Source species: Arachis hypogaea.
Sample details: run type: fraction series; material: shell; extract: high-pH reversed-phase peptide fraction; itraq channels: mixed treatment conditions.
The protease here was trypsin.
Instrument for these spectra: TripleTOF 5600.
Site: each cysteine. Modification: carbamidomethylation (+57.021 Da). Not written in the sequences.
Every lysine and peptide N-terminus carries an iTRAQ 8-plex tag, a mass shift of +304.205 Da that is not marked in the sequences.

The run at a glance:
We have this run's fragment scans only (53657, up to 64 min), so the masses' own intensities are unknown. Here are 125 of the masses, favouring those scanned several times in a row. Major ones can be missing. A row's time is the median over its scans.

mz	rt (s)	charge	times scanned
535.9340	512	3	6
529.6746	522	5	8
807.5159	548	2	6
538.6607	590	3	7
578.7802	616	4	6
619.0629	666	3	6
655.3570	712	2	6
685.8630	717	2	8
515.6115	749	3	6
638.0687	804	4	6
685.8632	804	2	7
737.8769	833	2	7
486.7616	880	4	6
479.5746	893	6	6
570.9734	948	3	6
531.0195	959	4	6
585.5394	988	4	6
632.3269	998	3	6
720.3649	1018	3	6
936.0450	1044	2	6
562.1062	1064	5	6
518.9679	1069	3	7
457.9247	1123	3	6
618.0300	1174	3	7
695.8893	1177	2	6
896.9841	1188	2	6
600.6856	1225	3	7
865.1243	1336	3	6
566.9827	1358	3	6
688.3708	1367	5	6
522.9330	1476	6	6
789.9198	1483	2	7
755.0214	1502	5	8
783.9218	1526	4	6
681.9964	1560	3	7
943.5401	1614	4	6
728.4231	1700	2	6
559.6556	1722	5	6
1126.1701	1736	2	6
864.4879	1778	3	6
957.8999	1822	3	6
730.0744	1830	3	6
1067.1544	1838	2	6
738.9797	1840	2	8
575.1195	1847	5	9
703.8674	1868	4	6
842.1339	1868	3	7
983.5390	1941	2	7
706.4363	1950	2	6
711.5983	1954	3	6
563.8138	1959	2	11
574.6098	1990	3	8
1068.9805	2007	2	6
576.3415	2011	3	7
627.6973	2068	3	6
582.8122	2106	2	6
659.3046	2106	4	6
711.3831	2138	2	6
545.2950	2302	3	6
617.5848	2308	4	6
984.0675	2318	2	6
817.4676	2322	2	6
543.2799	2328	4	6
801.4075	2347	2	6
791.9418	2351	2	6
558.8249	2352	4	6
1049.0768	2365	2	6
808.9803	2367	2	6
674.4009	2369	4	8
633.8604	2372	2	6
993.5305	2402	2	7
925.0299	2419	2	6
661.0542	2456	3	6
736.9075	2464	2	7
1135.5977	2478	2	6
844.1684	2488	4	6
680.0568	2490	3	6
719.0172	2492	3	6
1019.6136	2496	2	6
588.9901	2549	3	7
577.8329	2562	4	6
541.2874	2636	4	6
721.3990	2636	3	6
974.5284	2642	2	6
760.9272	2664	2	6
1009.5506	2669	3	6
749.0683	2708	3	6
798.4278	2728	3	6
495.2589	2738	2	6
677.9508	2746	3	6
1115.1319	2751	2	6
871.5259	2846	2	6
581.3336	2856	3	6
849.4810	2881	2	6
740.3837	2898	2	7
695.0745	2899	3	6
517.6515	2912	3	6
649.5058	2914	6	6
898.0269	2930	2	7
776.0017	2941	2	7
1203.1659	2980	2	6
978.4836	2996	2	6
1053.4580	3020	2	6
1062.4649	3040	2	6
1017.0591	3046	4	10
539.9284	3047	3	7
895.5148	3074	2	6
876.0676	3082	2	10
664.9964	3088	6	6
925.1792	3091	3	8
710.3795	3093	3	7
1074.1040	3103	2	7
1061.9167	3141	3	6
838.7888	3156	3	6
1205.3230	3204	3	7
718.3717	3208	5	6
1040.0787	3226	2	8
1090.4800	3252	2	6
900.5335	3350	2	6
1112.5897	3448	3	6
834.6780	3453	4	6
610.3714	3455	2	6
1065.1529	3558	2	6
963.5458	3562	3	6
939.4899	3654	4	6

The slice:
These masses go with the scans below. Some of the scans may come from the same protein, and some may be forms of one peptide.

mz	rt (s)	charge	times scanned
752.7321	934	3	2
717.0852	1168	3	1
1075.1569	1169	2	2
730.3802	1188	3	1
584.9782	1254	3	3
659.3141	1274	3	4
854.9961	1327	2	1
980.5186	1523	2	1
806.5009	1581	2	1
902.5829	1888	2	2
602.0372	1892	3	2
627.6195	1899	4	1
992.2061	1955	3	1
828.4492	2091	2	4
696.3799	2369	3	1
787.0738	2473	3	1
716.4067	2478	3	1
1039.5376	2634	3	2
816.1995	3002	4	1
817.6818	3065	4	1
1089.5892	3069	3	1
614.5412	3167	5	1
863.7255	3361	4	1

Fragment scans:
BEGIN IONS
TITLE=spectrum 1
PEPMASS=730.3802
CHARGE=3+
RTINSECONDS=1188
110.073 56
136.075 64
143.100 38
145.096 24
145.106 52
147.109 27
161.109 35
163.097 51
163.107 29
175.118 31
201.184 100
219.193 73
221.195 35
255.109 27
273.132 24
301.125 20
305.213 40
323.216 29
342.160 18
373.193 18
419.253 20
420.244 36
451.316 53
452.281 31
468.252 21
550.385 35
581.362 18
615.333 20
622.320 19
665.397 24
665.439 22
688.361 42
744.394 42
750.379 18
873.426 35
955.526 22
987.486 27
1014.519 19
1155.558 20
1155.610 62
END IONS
Annotation:
110.073,immonium H
136.075,immonium Y
305.213,cleaved tag
451.316,y1+
452.281,b1+
550.385,y2+
615.333,b2+
744.394,b3+
873.426,b4+
Peptide: FYEELQN(deam)GTHDVK
Assignment confidence: more likely than not
Could also be: FYEELQNGTHDVK picked at isotope +1 (less likely); FYEELQ(deam)NGTHDVK (less likely)
The 1 Da shift has two readings: isotope or deamidation.

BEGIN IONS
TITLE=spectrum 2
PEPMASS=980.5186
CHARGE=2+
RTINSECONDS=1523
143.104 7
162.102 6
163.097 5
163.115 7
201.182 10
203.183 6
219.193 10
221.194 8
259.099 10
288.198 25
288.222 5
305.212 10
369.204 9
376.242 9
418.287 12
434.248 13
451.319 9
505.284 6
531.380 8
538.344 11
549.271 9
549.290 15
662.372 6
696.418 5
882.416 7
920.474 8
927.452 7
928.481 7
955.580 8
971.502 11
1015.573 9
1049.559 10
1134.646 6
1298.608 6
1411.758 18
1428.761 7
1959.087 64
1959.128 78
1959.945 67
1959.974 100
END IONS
Annotation:
288.198,y2+
434.248,b1+
549.271,b2+
662.372,b3+
927.452,y8+
971.502,parent-H2O++
1298.608,y11+
1959.974,parent+
Peptide: EDLEELSQATHDLR
Assignment confidence: highly likely

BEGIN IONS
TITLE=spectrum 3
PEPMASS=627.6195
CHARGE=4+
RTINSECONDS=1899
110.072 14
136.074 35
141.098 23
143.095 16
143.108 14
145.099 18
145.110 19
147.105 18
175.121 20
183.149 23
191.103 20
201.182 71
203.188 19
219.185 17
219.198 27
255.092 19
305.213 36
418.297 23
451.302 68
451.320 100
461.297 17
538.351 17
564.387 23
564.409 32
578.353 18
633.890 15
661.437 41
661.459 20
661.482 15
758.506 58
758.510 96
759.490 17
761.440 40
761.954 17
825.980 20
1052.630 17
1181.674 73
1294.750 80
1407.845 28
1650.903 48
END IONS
Annotation:
305.213,cleaved tag
451.320,y1+
461.297,b3++
564.409,y2+
661.459,y3+
758.510,y4+
761.440,b8++
825.980,b9++
1052.630,b4+
1181.674,b5+
1294.750,b6+
1407.845,b7+
1650.903,b9+
Peptide: KSPMELINEVPPIK
Assignment confidence: almost certain

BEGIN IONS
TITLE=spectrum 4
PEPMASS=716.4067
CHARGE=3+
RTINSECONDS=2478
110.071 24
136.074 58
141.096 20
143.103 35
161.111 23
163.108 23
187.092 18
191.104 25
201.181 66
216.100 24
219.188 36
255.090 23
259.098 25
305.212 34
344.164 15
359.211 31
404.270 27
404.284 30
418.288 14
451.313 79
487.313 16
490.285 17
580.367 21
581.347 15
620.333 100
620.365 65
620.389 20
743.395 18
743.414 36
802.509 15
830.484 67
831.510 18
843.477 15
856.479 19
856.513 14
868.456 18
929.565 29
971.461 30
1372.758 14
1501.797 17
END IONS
Annotation:
136.074,immonium Y
305.212,cleaved tag
404.284,b1+
451.313,y1+
487.313,b2-H2O+
580.367,y2+
620.365,b3+
743.414,y3+
830.484,b5+
856.513,y4+
929.565,b6+
Peptide: VTDPLVSQFLYEK
Assignment confidence: almost certain

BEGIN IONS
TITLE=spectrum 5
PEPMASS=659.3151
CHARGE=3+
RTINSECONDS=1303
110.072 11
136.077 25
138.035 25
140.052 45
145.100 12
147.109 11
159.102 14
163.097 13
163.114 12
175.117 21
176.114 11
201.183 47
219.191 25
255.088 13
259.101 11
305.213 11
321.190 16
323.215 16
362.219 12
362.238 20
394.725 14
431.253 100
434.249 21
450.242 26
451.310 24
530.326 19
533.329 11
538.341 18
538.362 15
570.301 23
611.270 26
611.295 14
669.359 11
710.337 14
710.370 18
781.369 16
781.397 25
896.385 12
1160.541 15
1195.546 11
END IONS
Annotation: nothing assigned
Peptide: no reliable match

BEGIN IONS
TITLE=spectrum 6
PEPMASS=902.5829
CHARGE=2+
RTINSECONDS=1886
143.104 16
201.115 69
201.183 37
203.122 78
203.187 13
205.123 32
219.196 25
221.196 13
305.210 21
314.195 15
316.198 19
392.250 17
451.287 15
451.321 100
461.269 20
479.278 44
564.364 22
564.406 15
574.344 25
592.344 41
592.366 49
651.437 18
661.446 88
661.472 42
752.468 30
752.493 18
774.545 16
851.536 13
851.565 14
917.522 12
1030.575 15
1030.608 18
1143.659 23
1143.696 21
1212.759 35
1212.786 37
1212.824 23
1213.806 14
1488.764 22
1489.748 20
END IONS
Annotation:
392.250,b1+
451.287,a2+
451.321,y1+
461.269,b2-H2O+
479.278,b2+
564.364,a3+
564.406,y2+
574.344,b3-H2O+
592.366,b3+
661.446,y3+
774.545,y4+
917.522,b6+
1030.608,b7+
1143.696,b8+
1212.786,y8+
Peptide: SSIPVEIIPIK
Assignment confidence: almost certain

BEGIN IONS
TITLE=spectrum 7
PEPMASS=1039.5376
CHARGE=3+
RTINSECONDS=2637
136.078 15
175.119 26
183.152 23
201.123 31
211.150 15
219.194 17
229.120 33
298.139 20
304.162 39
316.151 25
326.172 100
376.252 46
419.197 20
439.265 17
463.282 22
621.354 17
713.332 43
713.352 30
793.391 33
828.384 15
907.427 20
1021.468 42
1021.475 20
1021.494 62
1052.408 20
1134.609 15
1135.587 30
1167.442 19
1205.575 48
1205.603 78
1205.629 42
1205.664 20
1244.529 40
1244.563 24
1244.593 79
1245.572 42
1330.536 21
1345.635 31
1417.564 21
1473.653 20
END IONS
Annotation:
136.078,immonium Y
175.119,y1+
326.172,internal PLD
376.252,b1+
463.282,b2+
621.354,b4+
713.332,y5+
793.391,b6+
907.427,b7+
1021.494,b8+
1205.603,b10+
1244.563,y10+
1345.635,y11+
1473.653,y12+
Peptide: ASGTGDNNLAPLDLQTPTAFDNNYFR
Assignment confidence: highly likely

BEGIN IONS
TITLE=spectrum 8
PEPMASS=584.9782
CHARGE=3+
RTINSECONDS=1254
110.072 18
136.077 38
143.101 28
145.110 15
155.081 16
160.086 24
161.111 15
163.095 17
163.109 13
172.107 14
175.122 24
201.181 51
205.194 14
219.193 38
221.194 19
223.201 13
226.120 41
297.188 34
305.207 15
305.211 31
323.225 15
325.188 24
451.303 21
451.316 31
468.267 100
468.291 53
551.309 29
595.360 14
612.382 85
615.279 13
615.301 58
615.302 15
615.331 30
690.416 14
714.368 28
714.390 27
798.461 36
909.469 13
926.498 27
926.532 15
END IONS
Annotation:
136.077,immonium Y
175.122,y1+
226.120,internal PGA
305.211,cleaved tag
325.188,internal PGAV
468.267,b1+
551.309,b2-CH4SO+
595.360,y6-NH3+
612.382,y6+
615.302,b2+
714.390,b3+
798.461,y8+
909.469,y9-NH3+
926.498,y9+
Peptide: YM(ox)VIQGEPGAVIR
Assignment confidence: almost certain

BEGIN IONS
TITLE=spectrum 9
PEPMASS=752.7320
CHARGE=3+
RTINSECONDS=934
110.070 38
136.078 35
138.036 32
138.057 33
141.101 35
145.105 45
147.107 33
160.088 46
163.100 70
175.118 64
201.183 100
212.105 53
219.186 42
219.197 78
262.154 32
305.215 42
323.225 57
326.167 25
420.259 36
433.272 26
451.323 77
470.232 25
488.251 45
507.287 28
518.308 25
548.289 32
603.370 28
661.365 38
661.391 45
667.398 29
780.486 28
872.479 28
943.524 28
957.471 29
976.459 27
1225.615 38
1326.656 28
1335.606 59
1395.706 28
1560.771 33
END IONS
Annotation:
305.215,cleaved tag
433.272,b1+
451.323,y1+
661.391,b3+
667.398,y3+
780.486,y4+
872.479,b5+
943.524,b6+
Peptide: QDLPNAMSVSEITDK
Assignment confidence: more likely than not
Could also be: QDLPNAM(ox)NAAEITDK picked at isotope +1 (less likely)
More than one sequence is compatible with the scan.

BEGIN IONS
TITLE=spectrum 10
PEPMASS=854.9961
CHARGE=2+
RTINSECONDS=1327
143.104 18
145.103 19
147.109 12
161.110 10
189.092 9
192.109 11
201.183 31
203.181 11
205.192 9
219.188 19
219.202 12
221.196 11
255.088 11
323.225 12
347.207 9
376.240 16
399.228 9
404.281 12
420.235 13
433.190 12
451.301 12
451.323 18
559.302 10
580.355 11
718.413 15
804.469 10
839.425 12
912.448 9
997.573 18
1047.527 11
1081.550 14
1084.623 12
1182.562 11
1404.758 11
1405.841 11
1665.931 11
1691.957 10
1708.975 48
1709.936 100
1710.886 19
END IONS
Annotation: nothing assigned
Peptide: no confident match

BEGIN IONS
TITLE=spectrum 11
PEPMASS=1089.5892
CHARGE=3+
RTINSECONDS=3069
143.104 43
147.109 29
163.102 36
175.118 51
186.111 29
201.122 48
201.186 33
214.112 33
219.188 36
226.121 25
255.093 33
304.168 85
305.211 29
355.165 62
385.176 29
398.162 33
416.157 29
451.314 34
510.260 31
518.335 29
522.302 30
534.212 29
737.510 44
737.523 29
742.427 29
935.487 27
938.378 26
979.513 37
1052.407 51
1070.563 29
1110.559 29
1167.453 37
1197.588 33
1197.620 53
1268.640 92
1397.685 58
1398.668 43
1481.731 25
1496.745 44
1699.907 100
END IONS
Annotation:
175.118,y1+
305.211,cleaved tag
518.335,b4++
522.302,y4+
737.510,b1+
742.427,b8++
979.513,y8+
1070.563,b15-NH3++
1110.559,y9+
1197.588,y10+
1268.640,y11+
1397.685,y12+
1481.731,b22-NH3++
1496.745,y13+
1699.907,b10+
Peptide: KLANEGFDTDAVEASMNTIEFSLR
Assignment confidence: almost certain

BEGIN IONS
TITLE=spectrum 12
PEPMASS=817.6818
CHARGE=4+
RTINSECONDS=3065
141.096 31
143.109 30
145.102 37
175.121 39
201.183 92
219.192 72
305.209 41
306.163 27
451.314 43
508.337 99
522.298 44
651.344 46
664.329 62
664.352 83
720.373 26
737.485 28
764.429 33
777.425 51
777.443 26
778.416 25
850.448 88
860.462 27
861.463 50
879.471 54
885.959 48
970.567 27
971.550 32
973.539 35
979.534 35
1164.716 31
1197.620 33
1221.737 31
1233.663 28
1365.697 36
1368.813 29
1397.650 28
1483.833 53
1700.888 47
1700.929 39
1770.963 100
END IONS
Annotation:
175.121,y1+
522.298,y4+
651.344,y5+
764.429,y6+
850.448,b10++
979.534,y8+
1164.716,b5+
1221.737,b6+
1368.813,b7+
1397.650,y12+
1483.833,b8+
1770.963,b11+
Peptide: KLANEGFDTDAVEASMNTIEFSLR picked at isotope +1
Assignment confidence: almost certain

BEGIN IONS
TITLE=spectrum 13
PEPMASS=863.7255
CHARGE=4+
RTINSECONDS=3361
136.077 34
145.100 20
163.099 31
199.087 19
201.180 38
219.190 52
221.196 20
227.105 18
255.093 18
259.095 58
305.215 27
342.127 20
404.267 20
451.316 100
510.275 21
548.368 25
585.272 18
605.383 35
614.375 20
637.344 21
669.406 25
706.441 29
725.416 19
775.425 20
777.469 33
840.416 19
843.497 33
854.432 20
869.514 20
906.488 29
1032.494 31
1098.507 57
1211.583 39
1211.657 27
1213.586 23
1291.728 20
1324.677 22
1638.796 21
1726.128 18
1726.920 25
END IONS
Annotation:
305.215,cleaved tag
637.344,y13-H2O++
669.406,y7+
775.425,b6+
1291.728,y13+
Peptide: EAGGVGMILANTAASGEEVVADSHLVPAVAVGR
Assignment confidence: about even

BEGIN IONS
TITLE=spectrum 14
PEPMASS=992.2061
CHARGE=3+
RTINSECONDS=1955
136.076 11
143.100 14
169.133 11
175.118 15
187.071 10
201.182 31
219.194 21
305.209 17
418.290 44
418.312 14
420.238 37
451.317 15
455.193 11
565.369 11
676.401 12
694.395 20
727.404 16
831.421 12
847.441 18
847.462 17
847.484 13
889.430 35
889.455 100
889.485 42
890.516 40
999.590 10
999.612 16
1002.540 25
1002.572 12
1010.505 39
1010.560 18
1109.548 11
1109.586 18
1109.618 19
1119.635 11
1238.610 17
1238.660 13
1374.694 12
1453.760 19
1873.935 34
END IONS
Annotation:
175.118,y1+
305.209,cleaved tag
420.238,b1+
727.404,b8++
889.455,y9+
999.612,b3+
1002.540,y10+
1374.694,y14+
1873.935,b12+
Peptide: DKFPGANDFGSEVIPGATSIGMR
Assignment confidence: highly likely

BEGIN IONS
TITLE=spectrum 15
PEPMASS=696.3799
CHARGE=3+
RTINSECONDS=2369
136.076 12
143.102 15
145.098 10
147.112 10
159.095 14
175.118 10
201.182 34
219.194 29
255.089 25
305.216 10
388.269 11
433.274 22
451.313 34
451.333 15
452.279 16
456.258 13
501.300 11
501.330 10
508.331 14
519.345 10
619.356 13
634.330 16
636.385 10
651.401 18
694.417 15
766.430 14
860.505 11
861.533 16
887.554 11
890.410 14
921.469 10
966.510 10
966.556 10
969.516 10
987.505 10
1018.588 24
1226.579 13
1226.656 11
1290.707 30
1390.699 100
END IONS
Annotation:
305.216,cleaved tag
433.274,b1+
451.313,y1+
619.356,b2+
651.401,y3+
766.430,b3+
861.533,y5+
Peptide: QWFVTMEPLAEK
Assignment confidence: almost certain

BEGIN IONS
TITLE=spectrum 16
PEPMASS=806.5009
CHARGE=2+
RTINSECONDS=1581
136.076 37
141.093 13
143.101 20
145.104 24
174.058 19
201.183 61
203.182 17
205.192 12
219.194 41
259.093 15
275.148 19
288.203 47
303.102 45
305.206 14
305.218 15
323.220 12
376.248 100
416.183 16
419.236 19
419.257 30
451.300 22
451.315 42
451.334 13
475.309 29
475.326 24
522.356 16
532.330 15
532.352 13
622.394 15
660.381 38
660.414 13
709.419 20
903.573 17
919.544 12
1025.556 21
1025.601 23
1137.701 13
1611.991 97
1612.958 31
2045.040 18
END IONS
Annotation:
376.248,b1+
451.315,y1+
475.326,b2+
622.394,b3+
709.419,b4+
903.573,y5+
919.544,b6+
1137.701,y7+
1611.991,parent+
Peptide: AVFSPLIEK
Assignment confidence: almost certain

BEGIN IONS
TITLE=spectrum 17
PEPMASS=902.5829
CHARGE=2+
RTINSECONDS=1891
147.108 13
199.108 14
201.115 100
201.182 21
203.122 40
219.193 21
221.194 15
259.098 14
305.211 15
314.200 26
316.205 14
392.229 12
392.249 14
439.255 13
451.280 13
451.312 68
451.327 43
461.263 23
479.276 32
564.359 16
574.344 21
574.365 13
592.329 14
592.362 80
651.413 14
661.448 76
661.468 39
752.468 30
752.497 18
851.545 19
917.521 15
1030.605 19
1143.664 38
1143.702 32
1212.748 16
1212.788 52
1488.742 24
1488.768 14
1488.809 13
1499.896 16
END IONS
The same precursor as scan 6 and at about the same time. Shared peaks include scan 6's b2+, b3+, b6+, b7+, b8+, y1+, y3+ and y8+.
Annotation:
305.211,cleaved tag
392.249,b1+
439.255,internal IPVE
451.280,a2+
451.312,y1+
461.263,b2-H2O+
479.276,b2+
564.359,a3+
574.344,b3-H2O+
592.362,b3+
661.448,y3+
917.521,b6+
1030.605,b7+
1143.702,b8+
1212.788,y8+
Peptide: SSIPVEIIPIK
Assignment confidence: almost certain

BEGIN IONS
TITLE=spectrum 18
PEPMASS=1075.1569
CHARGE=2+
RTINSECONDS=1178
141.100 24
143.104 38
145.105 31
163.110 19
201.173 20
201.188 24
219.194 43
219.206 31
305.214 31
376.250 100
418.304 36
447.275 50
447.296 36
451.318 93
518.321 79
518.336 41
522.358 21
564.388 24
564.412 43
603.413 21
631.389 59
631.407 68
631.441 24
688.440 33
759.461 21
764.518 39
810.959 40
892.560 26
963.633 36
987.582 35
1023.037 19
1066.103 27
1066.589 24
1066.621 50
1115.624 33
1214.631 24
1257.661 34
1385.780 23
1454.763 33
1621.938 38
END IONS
Annotation:
305.214,cleaved tag
376.250,b1+
447.296,b2+
451.318,y1+
518.321,b3+
564.412,y2+
603.413,a4+
631.407,b4+
688.440,b5+
759.461,b6+
764.518,y4+
892.560,y5+
963.633,y6+
1066.621,parent-NH3++
1115.624,b9+
1257.661,b11+
1454.763,b13-H2O+
Peptide: AAAIGANNQAAQSILK
Assignment confidence: almost certain

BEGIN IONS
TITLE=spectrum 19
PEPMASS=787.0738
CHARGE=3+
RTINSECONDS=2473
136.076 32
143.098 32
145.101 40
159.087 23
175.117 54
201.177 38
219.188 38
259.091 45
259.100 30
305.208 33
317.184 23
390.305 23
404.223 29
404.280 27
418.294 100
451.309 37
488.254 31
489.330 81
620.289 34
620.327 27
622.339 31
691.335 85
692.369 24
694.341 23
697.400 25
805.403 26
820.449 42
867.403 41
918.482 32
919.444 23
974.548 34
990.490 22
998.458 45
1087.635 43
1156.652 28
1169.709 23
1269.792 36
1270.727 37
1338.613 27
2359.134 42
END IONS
Annotation:
175.117,y1+
390.305,a1+
404.223,y3+
418.294,b1+
489.330,b2+
620.289,y5+
691.335,y6+
820.449,b5+
919.444,y8+
990.490,y9+
Peptide: IAPSM(ox)LSSDFAN(deam)LASETQR
Assignment confidence: about even
Could also be: IAPSM(ox)LSSDFANLASETQR picked at isotope +1 (less likely)
The 1 Da shift has two readings: isotope or deamidation.

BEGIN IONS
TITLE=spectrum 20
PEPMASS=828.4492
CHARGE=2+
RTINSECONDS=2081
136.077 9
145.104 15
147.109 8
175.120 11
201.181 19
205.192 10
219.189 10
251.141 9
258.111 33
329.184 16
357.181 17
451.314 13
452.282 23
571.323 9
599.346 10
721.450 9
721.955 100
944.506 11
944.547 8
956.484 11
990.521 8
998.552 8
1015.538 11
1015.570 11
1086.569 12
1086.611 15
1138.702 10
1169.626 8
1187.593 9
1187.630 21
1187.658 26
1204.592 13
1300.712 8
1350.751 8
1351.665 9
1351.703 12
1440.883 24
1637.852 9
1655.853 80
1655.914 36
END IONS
Annotation:
175.120,y1+
452.282,b1+
990.521,y10+
1187.593,y12-NH3+
1204.592,y12+
Peptide: FDVGN(deam)VVMVTGGR
Assignment confidence: less likely
Could also be: FDVGNVVMVTGGR picked at isotope +1 (less likely); FGGEGQASRSSIR (less likely)

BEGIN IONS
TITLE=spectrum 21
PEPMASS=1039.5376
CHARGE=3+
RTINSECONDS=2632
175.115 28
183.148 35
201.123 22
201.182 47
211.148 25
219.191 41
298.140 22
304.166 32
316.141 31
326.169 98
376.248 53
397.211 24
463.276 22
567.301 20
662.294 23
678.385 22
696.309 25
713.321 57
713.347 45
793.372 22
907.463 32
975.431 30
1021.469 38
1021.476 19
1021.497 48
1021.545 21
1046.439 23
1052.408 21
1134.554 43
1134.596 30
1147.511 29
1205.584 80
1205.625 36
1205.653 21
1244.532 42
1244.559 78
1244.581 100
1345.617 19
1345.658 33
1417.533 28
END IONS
Same precursor as scan 7 and at about the same time. Shared peaks include that scan's b1+, b2+, b8+, b10+, y5+, y10+ and y11+.
Annotation:
326.169,internal PLD
376.248,b1+
463.276,b2+
678.385,b5+
696.309,y5-NH3+
713.347,y5+
975.431,y7+
1021.476,b8+
1134.554,b9+
1147.511,y9+
1205.625,b10+
1244.559,y10+
1345.617,y11+
Peptide: ASGTGDNNLAPLDLQTPTAFDNNYFR
Assignment confidence: highly likely

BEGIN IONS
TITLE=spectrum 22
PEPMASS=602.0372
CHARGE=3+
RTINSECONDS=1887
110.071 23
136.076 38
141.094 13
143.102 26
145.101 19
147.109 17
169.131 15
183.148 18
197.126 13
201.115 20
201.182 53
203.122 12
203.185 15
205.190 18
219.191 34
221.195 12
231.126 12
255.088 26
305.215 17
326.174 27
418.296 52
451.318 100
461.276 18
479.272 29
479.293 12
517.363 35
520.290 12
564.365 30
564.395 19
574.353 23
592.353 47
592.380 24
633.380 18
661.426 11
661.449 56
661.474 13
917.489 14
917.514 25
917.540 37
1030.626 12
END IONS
The same neutral mass as scan 6, at another charge and at about the same time. The peaks in common include scan 6's b2+, b3+, b6+, y1+, y2+ and y3+.
Annotation:
451.318,y1+
479.272,b2+
564.365,a3+
564.395,y2+
574.353,b3-H2O+
592.353,b3+
661.449,y3+
917.514,b6+
Peptide: SSIPVEIIPIK
Assignment confidence: almost certain

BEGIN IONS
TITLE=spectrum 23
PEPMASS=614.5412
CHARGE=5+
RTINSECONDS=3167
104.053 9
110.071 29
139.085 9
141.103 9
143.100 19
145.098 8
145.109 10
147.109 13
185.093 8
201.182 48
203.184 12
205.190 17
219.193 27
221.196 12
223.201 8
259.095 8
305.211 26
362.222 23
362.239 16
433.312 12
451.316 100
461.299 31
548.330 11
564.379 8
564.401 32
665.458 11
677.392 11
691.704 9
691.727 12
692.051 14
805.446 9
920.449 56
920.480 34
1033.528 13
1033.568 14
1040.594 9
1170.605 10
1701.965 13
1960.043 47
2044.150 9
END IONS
Annotation:
104.053,immonium M
110.071,immonium H
305.211,cleaved tag
362.239,b1+
433.312,a2+
451.316,y1+
461.299,b2+
548.330,b3+
564.401,y2+
665.458,y3+
691.727,b13+++
805.446,b5+
920.449,b6+
1033.528,b7+
1170.605,b8+
1701.965,b10+
1960.043,b12+
Peptide: GVSEQDIHKVEELVMTTLK
Assignment confidence: almost certain

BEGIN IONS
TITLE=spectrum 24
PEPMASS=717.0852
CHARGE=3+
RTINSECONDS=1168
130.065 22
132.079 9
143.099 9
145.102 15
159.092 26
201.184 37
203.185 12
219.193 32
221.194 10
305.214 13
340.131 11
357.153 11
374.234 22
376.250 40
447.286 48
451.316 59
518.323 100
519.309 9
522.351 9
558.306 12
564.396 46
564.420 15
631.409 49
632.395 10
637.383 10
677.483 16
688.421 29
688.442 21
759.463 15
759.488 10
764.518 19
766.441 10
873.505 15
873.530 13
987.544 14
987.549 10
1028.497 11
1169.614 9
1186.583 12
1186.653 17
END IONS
The same neutral mass as scan 18, in a different charge state and at about the same time. The peaks in common include that scan's b1+, b2+, b3+, b4+, b6+, y1+ and y4+.
Annotation:
305.214,cleaved tag
357.153,internal NNQ
376.250,b1+
447.286,b2+
451.316,y1+
518.323,b3+
564.396,y2+
631.409,b4+
677.483,y3+
688.421,b5+
759.463,b6+
764.518,y4+
873.505,b7+
987.549,b8+
1169.614,b10-NH3+
1186.653,b10+
Peptide: AAAIGANNQAAQSILK
Assignment confidence: almost certain

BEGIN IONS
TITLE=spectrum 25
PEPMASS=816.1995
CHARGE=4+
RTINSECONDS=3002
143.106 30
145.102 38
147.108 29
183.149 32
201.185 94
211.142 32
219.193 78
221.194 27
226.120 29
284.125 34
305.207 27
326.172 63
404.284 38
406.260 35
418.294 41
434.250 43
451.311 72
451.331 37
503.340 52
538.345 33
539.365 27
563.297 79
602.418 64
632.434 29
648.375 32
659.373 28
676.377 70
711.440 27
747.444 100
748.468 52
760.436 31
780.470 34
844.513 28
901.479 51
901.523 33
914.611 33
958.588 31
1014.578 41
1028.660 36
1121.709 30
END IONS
Annotation:
406.260,b1+
451.311,y1+
538.345,y2+
632.434,b3+
747.444,b4+
780.470,y4+
844.513,b5+
Peptide: TLLDPLFNNVTYVEPGESSVIESK picked at isotope +2
Assignment confidence: about even
Could also be: TLLDPLFN(deam)NVTYVEPGESSVIESK picked at isotope +1 (less likely); TLLDPLFNN(deam)VTYVEPGESSVIESK picked at isotope +1 (less likely)
The 1 Da shift has two readings: isotope or deamidation.

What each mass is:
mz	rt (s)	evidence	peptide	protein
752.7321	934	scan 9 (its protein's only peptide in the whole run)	QDLPNAMSVSEITDK (uncertain)	ADP-ribosylation factor (A0A445ETS2), if the peptide is right (rests on one peptide)
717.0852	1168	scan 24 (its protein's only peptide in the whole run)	AAAIGANNQAAQSILK	Proteasome subunit alpha type (A0A444ZK37) (rests on one peptide)
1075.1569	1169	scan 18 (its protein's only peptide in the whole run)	AAAIGANNQAAQSILK	Proteasome subunit alpha type (A0A444ZK37) (rests on one peptide)
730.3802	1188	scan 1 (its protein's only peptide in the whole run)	FYEELQN(deam)GTHDVK (uncertain)	XS domain-containing protein (A0A445DQL1) (rests on one peptide)
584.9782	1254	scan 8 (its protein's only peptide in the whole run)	YM(ox)VIQGEPGAVIR	Profilin (A0A444YZM4) (rests on one peptide)
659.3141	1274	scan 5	unassigned	-
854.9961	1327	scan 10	unassigned	-
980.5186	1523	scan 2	EDLEELSQATHDLR	Peptidase M16C associated domain-containing protein (A0A445BKQ6)
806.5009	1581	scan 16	AVFSPLIEK	Peptidase M16C associated domain-containing protein (A0A445BKQ6)
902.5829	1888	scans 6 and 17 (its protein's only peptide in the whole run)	SSIPVEIIPIK	Protein CDI (A0A445D7E6) (rests on one peptide)
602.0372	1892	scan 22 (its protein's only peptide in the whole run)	SSIPVEIIPIK	Protein CDI (A0A445D7E6) (rests on one peptide)
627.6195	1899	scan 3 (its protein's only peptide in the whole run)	KSPMELINEVPPIK	Zinc finger CHCC-type domain-containing protein (A0A445E2D1) (rests on one peptide)
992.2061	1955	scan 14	DKFPGANDFGSEVIPGATSIGMR	Glucose-1-phosphate adenylyltransferase (A0A444YFQ5)
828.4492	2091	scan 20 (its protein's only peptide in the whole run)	FDVGN(deam)VVMVTGGR (only a guess)	40S ribosomal protein S4 (A0A444YDJ9), if the peptide is right (rests on one peptide)
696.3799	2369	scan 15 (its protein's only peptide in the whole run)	QWFVTMEPLAEK	valine--tRNA ligase (A0A444YQZ8) (rests on one peptide)
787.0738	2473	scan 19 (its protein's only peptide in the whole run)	IAPSM(ox)LSSDFAN(deam)LASETQR (uncertain)	Ribulose-phosphate 3-epimerase (A0A445B3J5) (rests on one peptide)
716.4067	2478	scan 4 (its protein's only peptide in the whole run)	VTDPLVSQFLYEK	Caffeoylshikimate esterase (A0A444XUX3) (rests on one peptide)
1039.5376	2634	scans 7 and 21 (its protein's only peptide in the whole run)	ASGTGDNNLAPLDLQTPTAFDNNYFR	Peroxidase (A0A445B5N9) (rests on one peptide)
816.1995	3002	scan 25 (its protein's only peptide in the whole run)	TLLDPLFNNVTYVEPGESSVIESK picked at isotope +2 (uncertain)	Metallo-beta-lactamase domain-containing protein (A0A444Z3C0) (rests on one peptide)
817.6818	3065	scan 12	KLANEGFDTDAVEASMNTIEFSLR picked at isotope +1	Peptidase M16C associated domain-containing protein (A0A445BKQ6)
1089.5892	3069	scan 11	KLANEGFDTDAVEASMNTIEFSLR	Peptidase M16C associated domain-containing protein (A0A445BKQ6)
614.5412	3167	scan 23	GVSEQDIHKVEELVMTTLK	Peptidase M16C associated domain-containing protein (A0A445BKQ6)
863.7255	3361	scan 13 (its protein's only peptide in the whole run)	EAGGVGMILANTAASGEEVVADSHLVPAVAVGR (uncertain)	Subtilisin-like protease (A0A444ZB07), if the peptide is right (rests on one peptide)

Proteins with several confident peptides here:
- Scans 2, 11, 12, 16 and 23: 4 peptides of Peptidase M16C associated domain-containing protein (Ahy_A09g044769, A0A445BKQ6). These scans cover residues 458-500, 551-559 and 600-613 of its 1086 residues.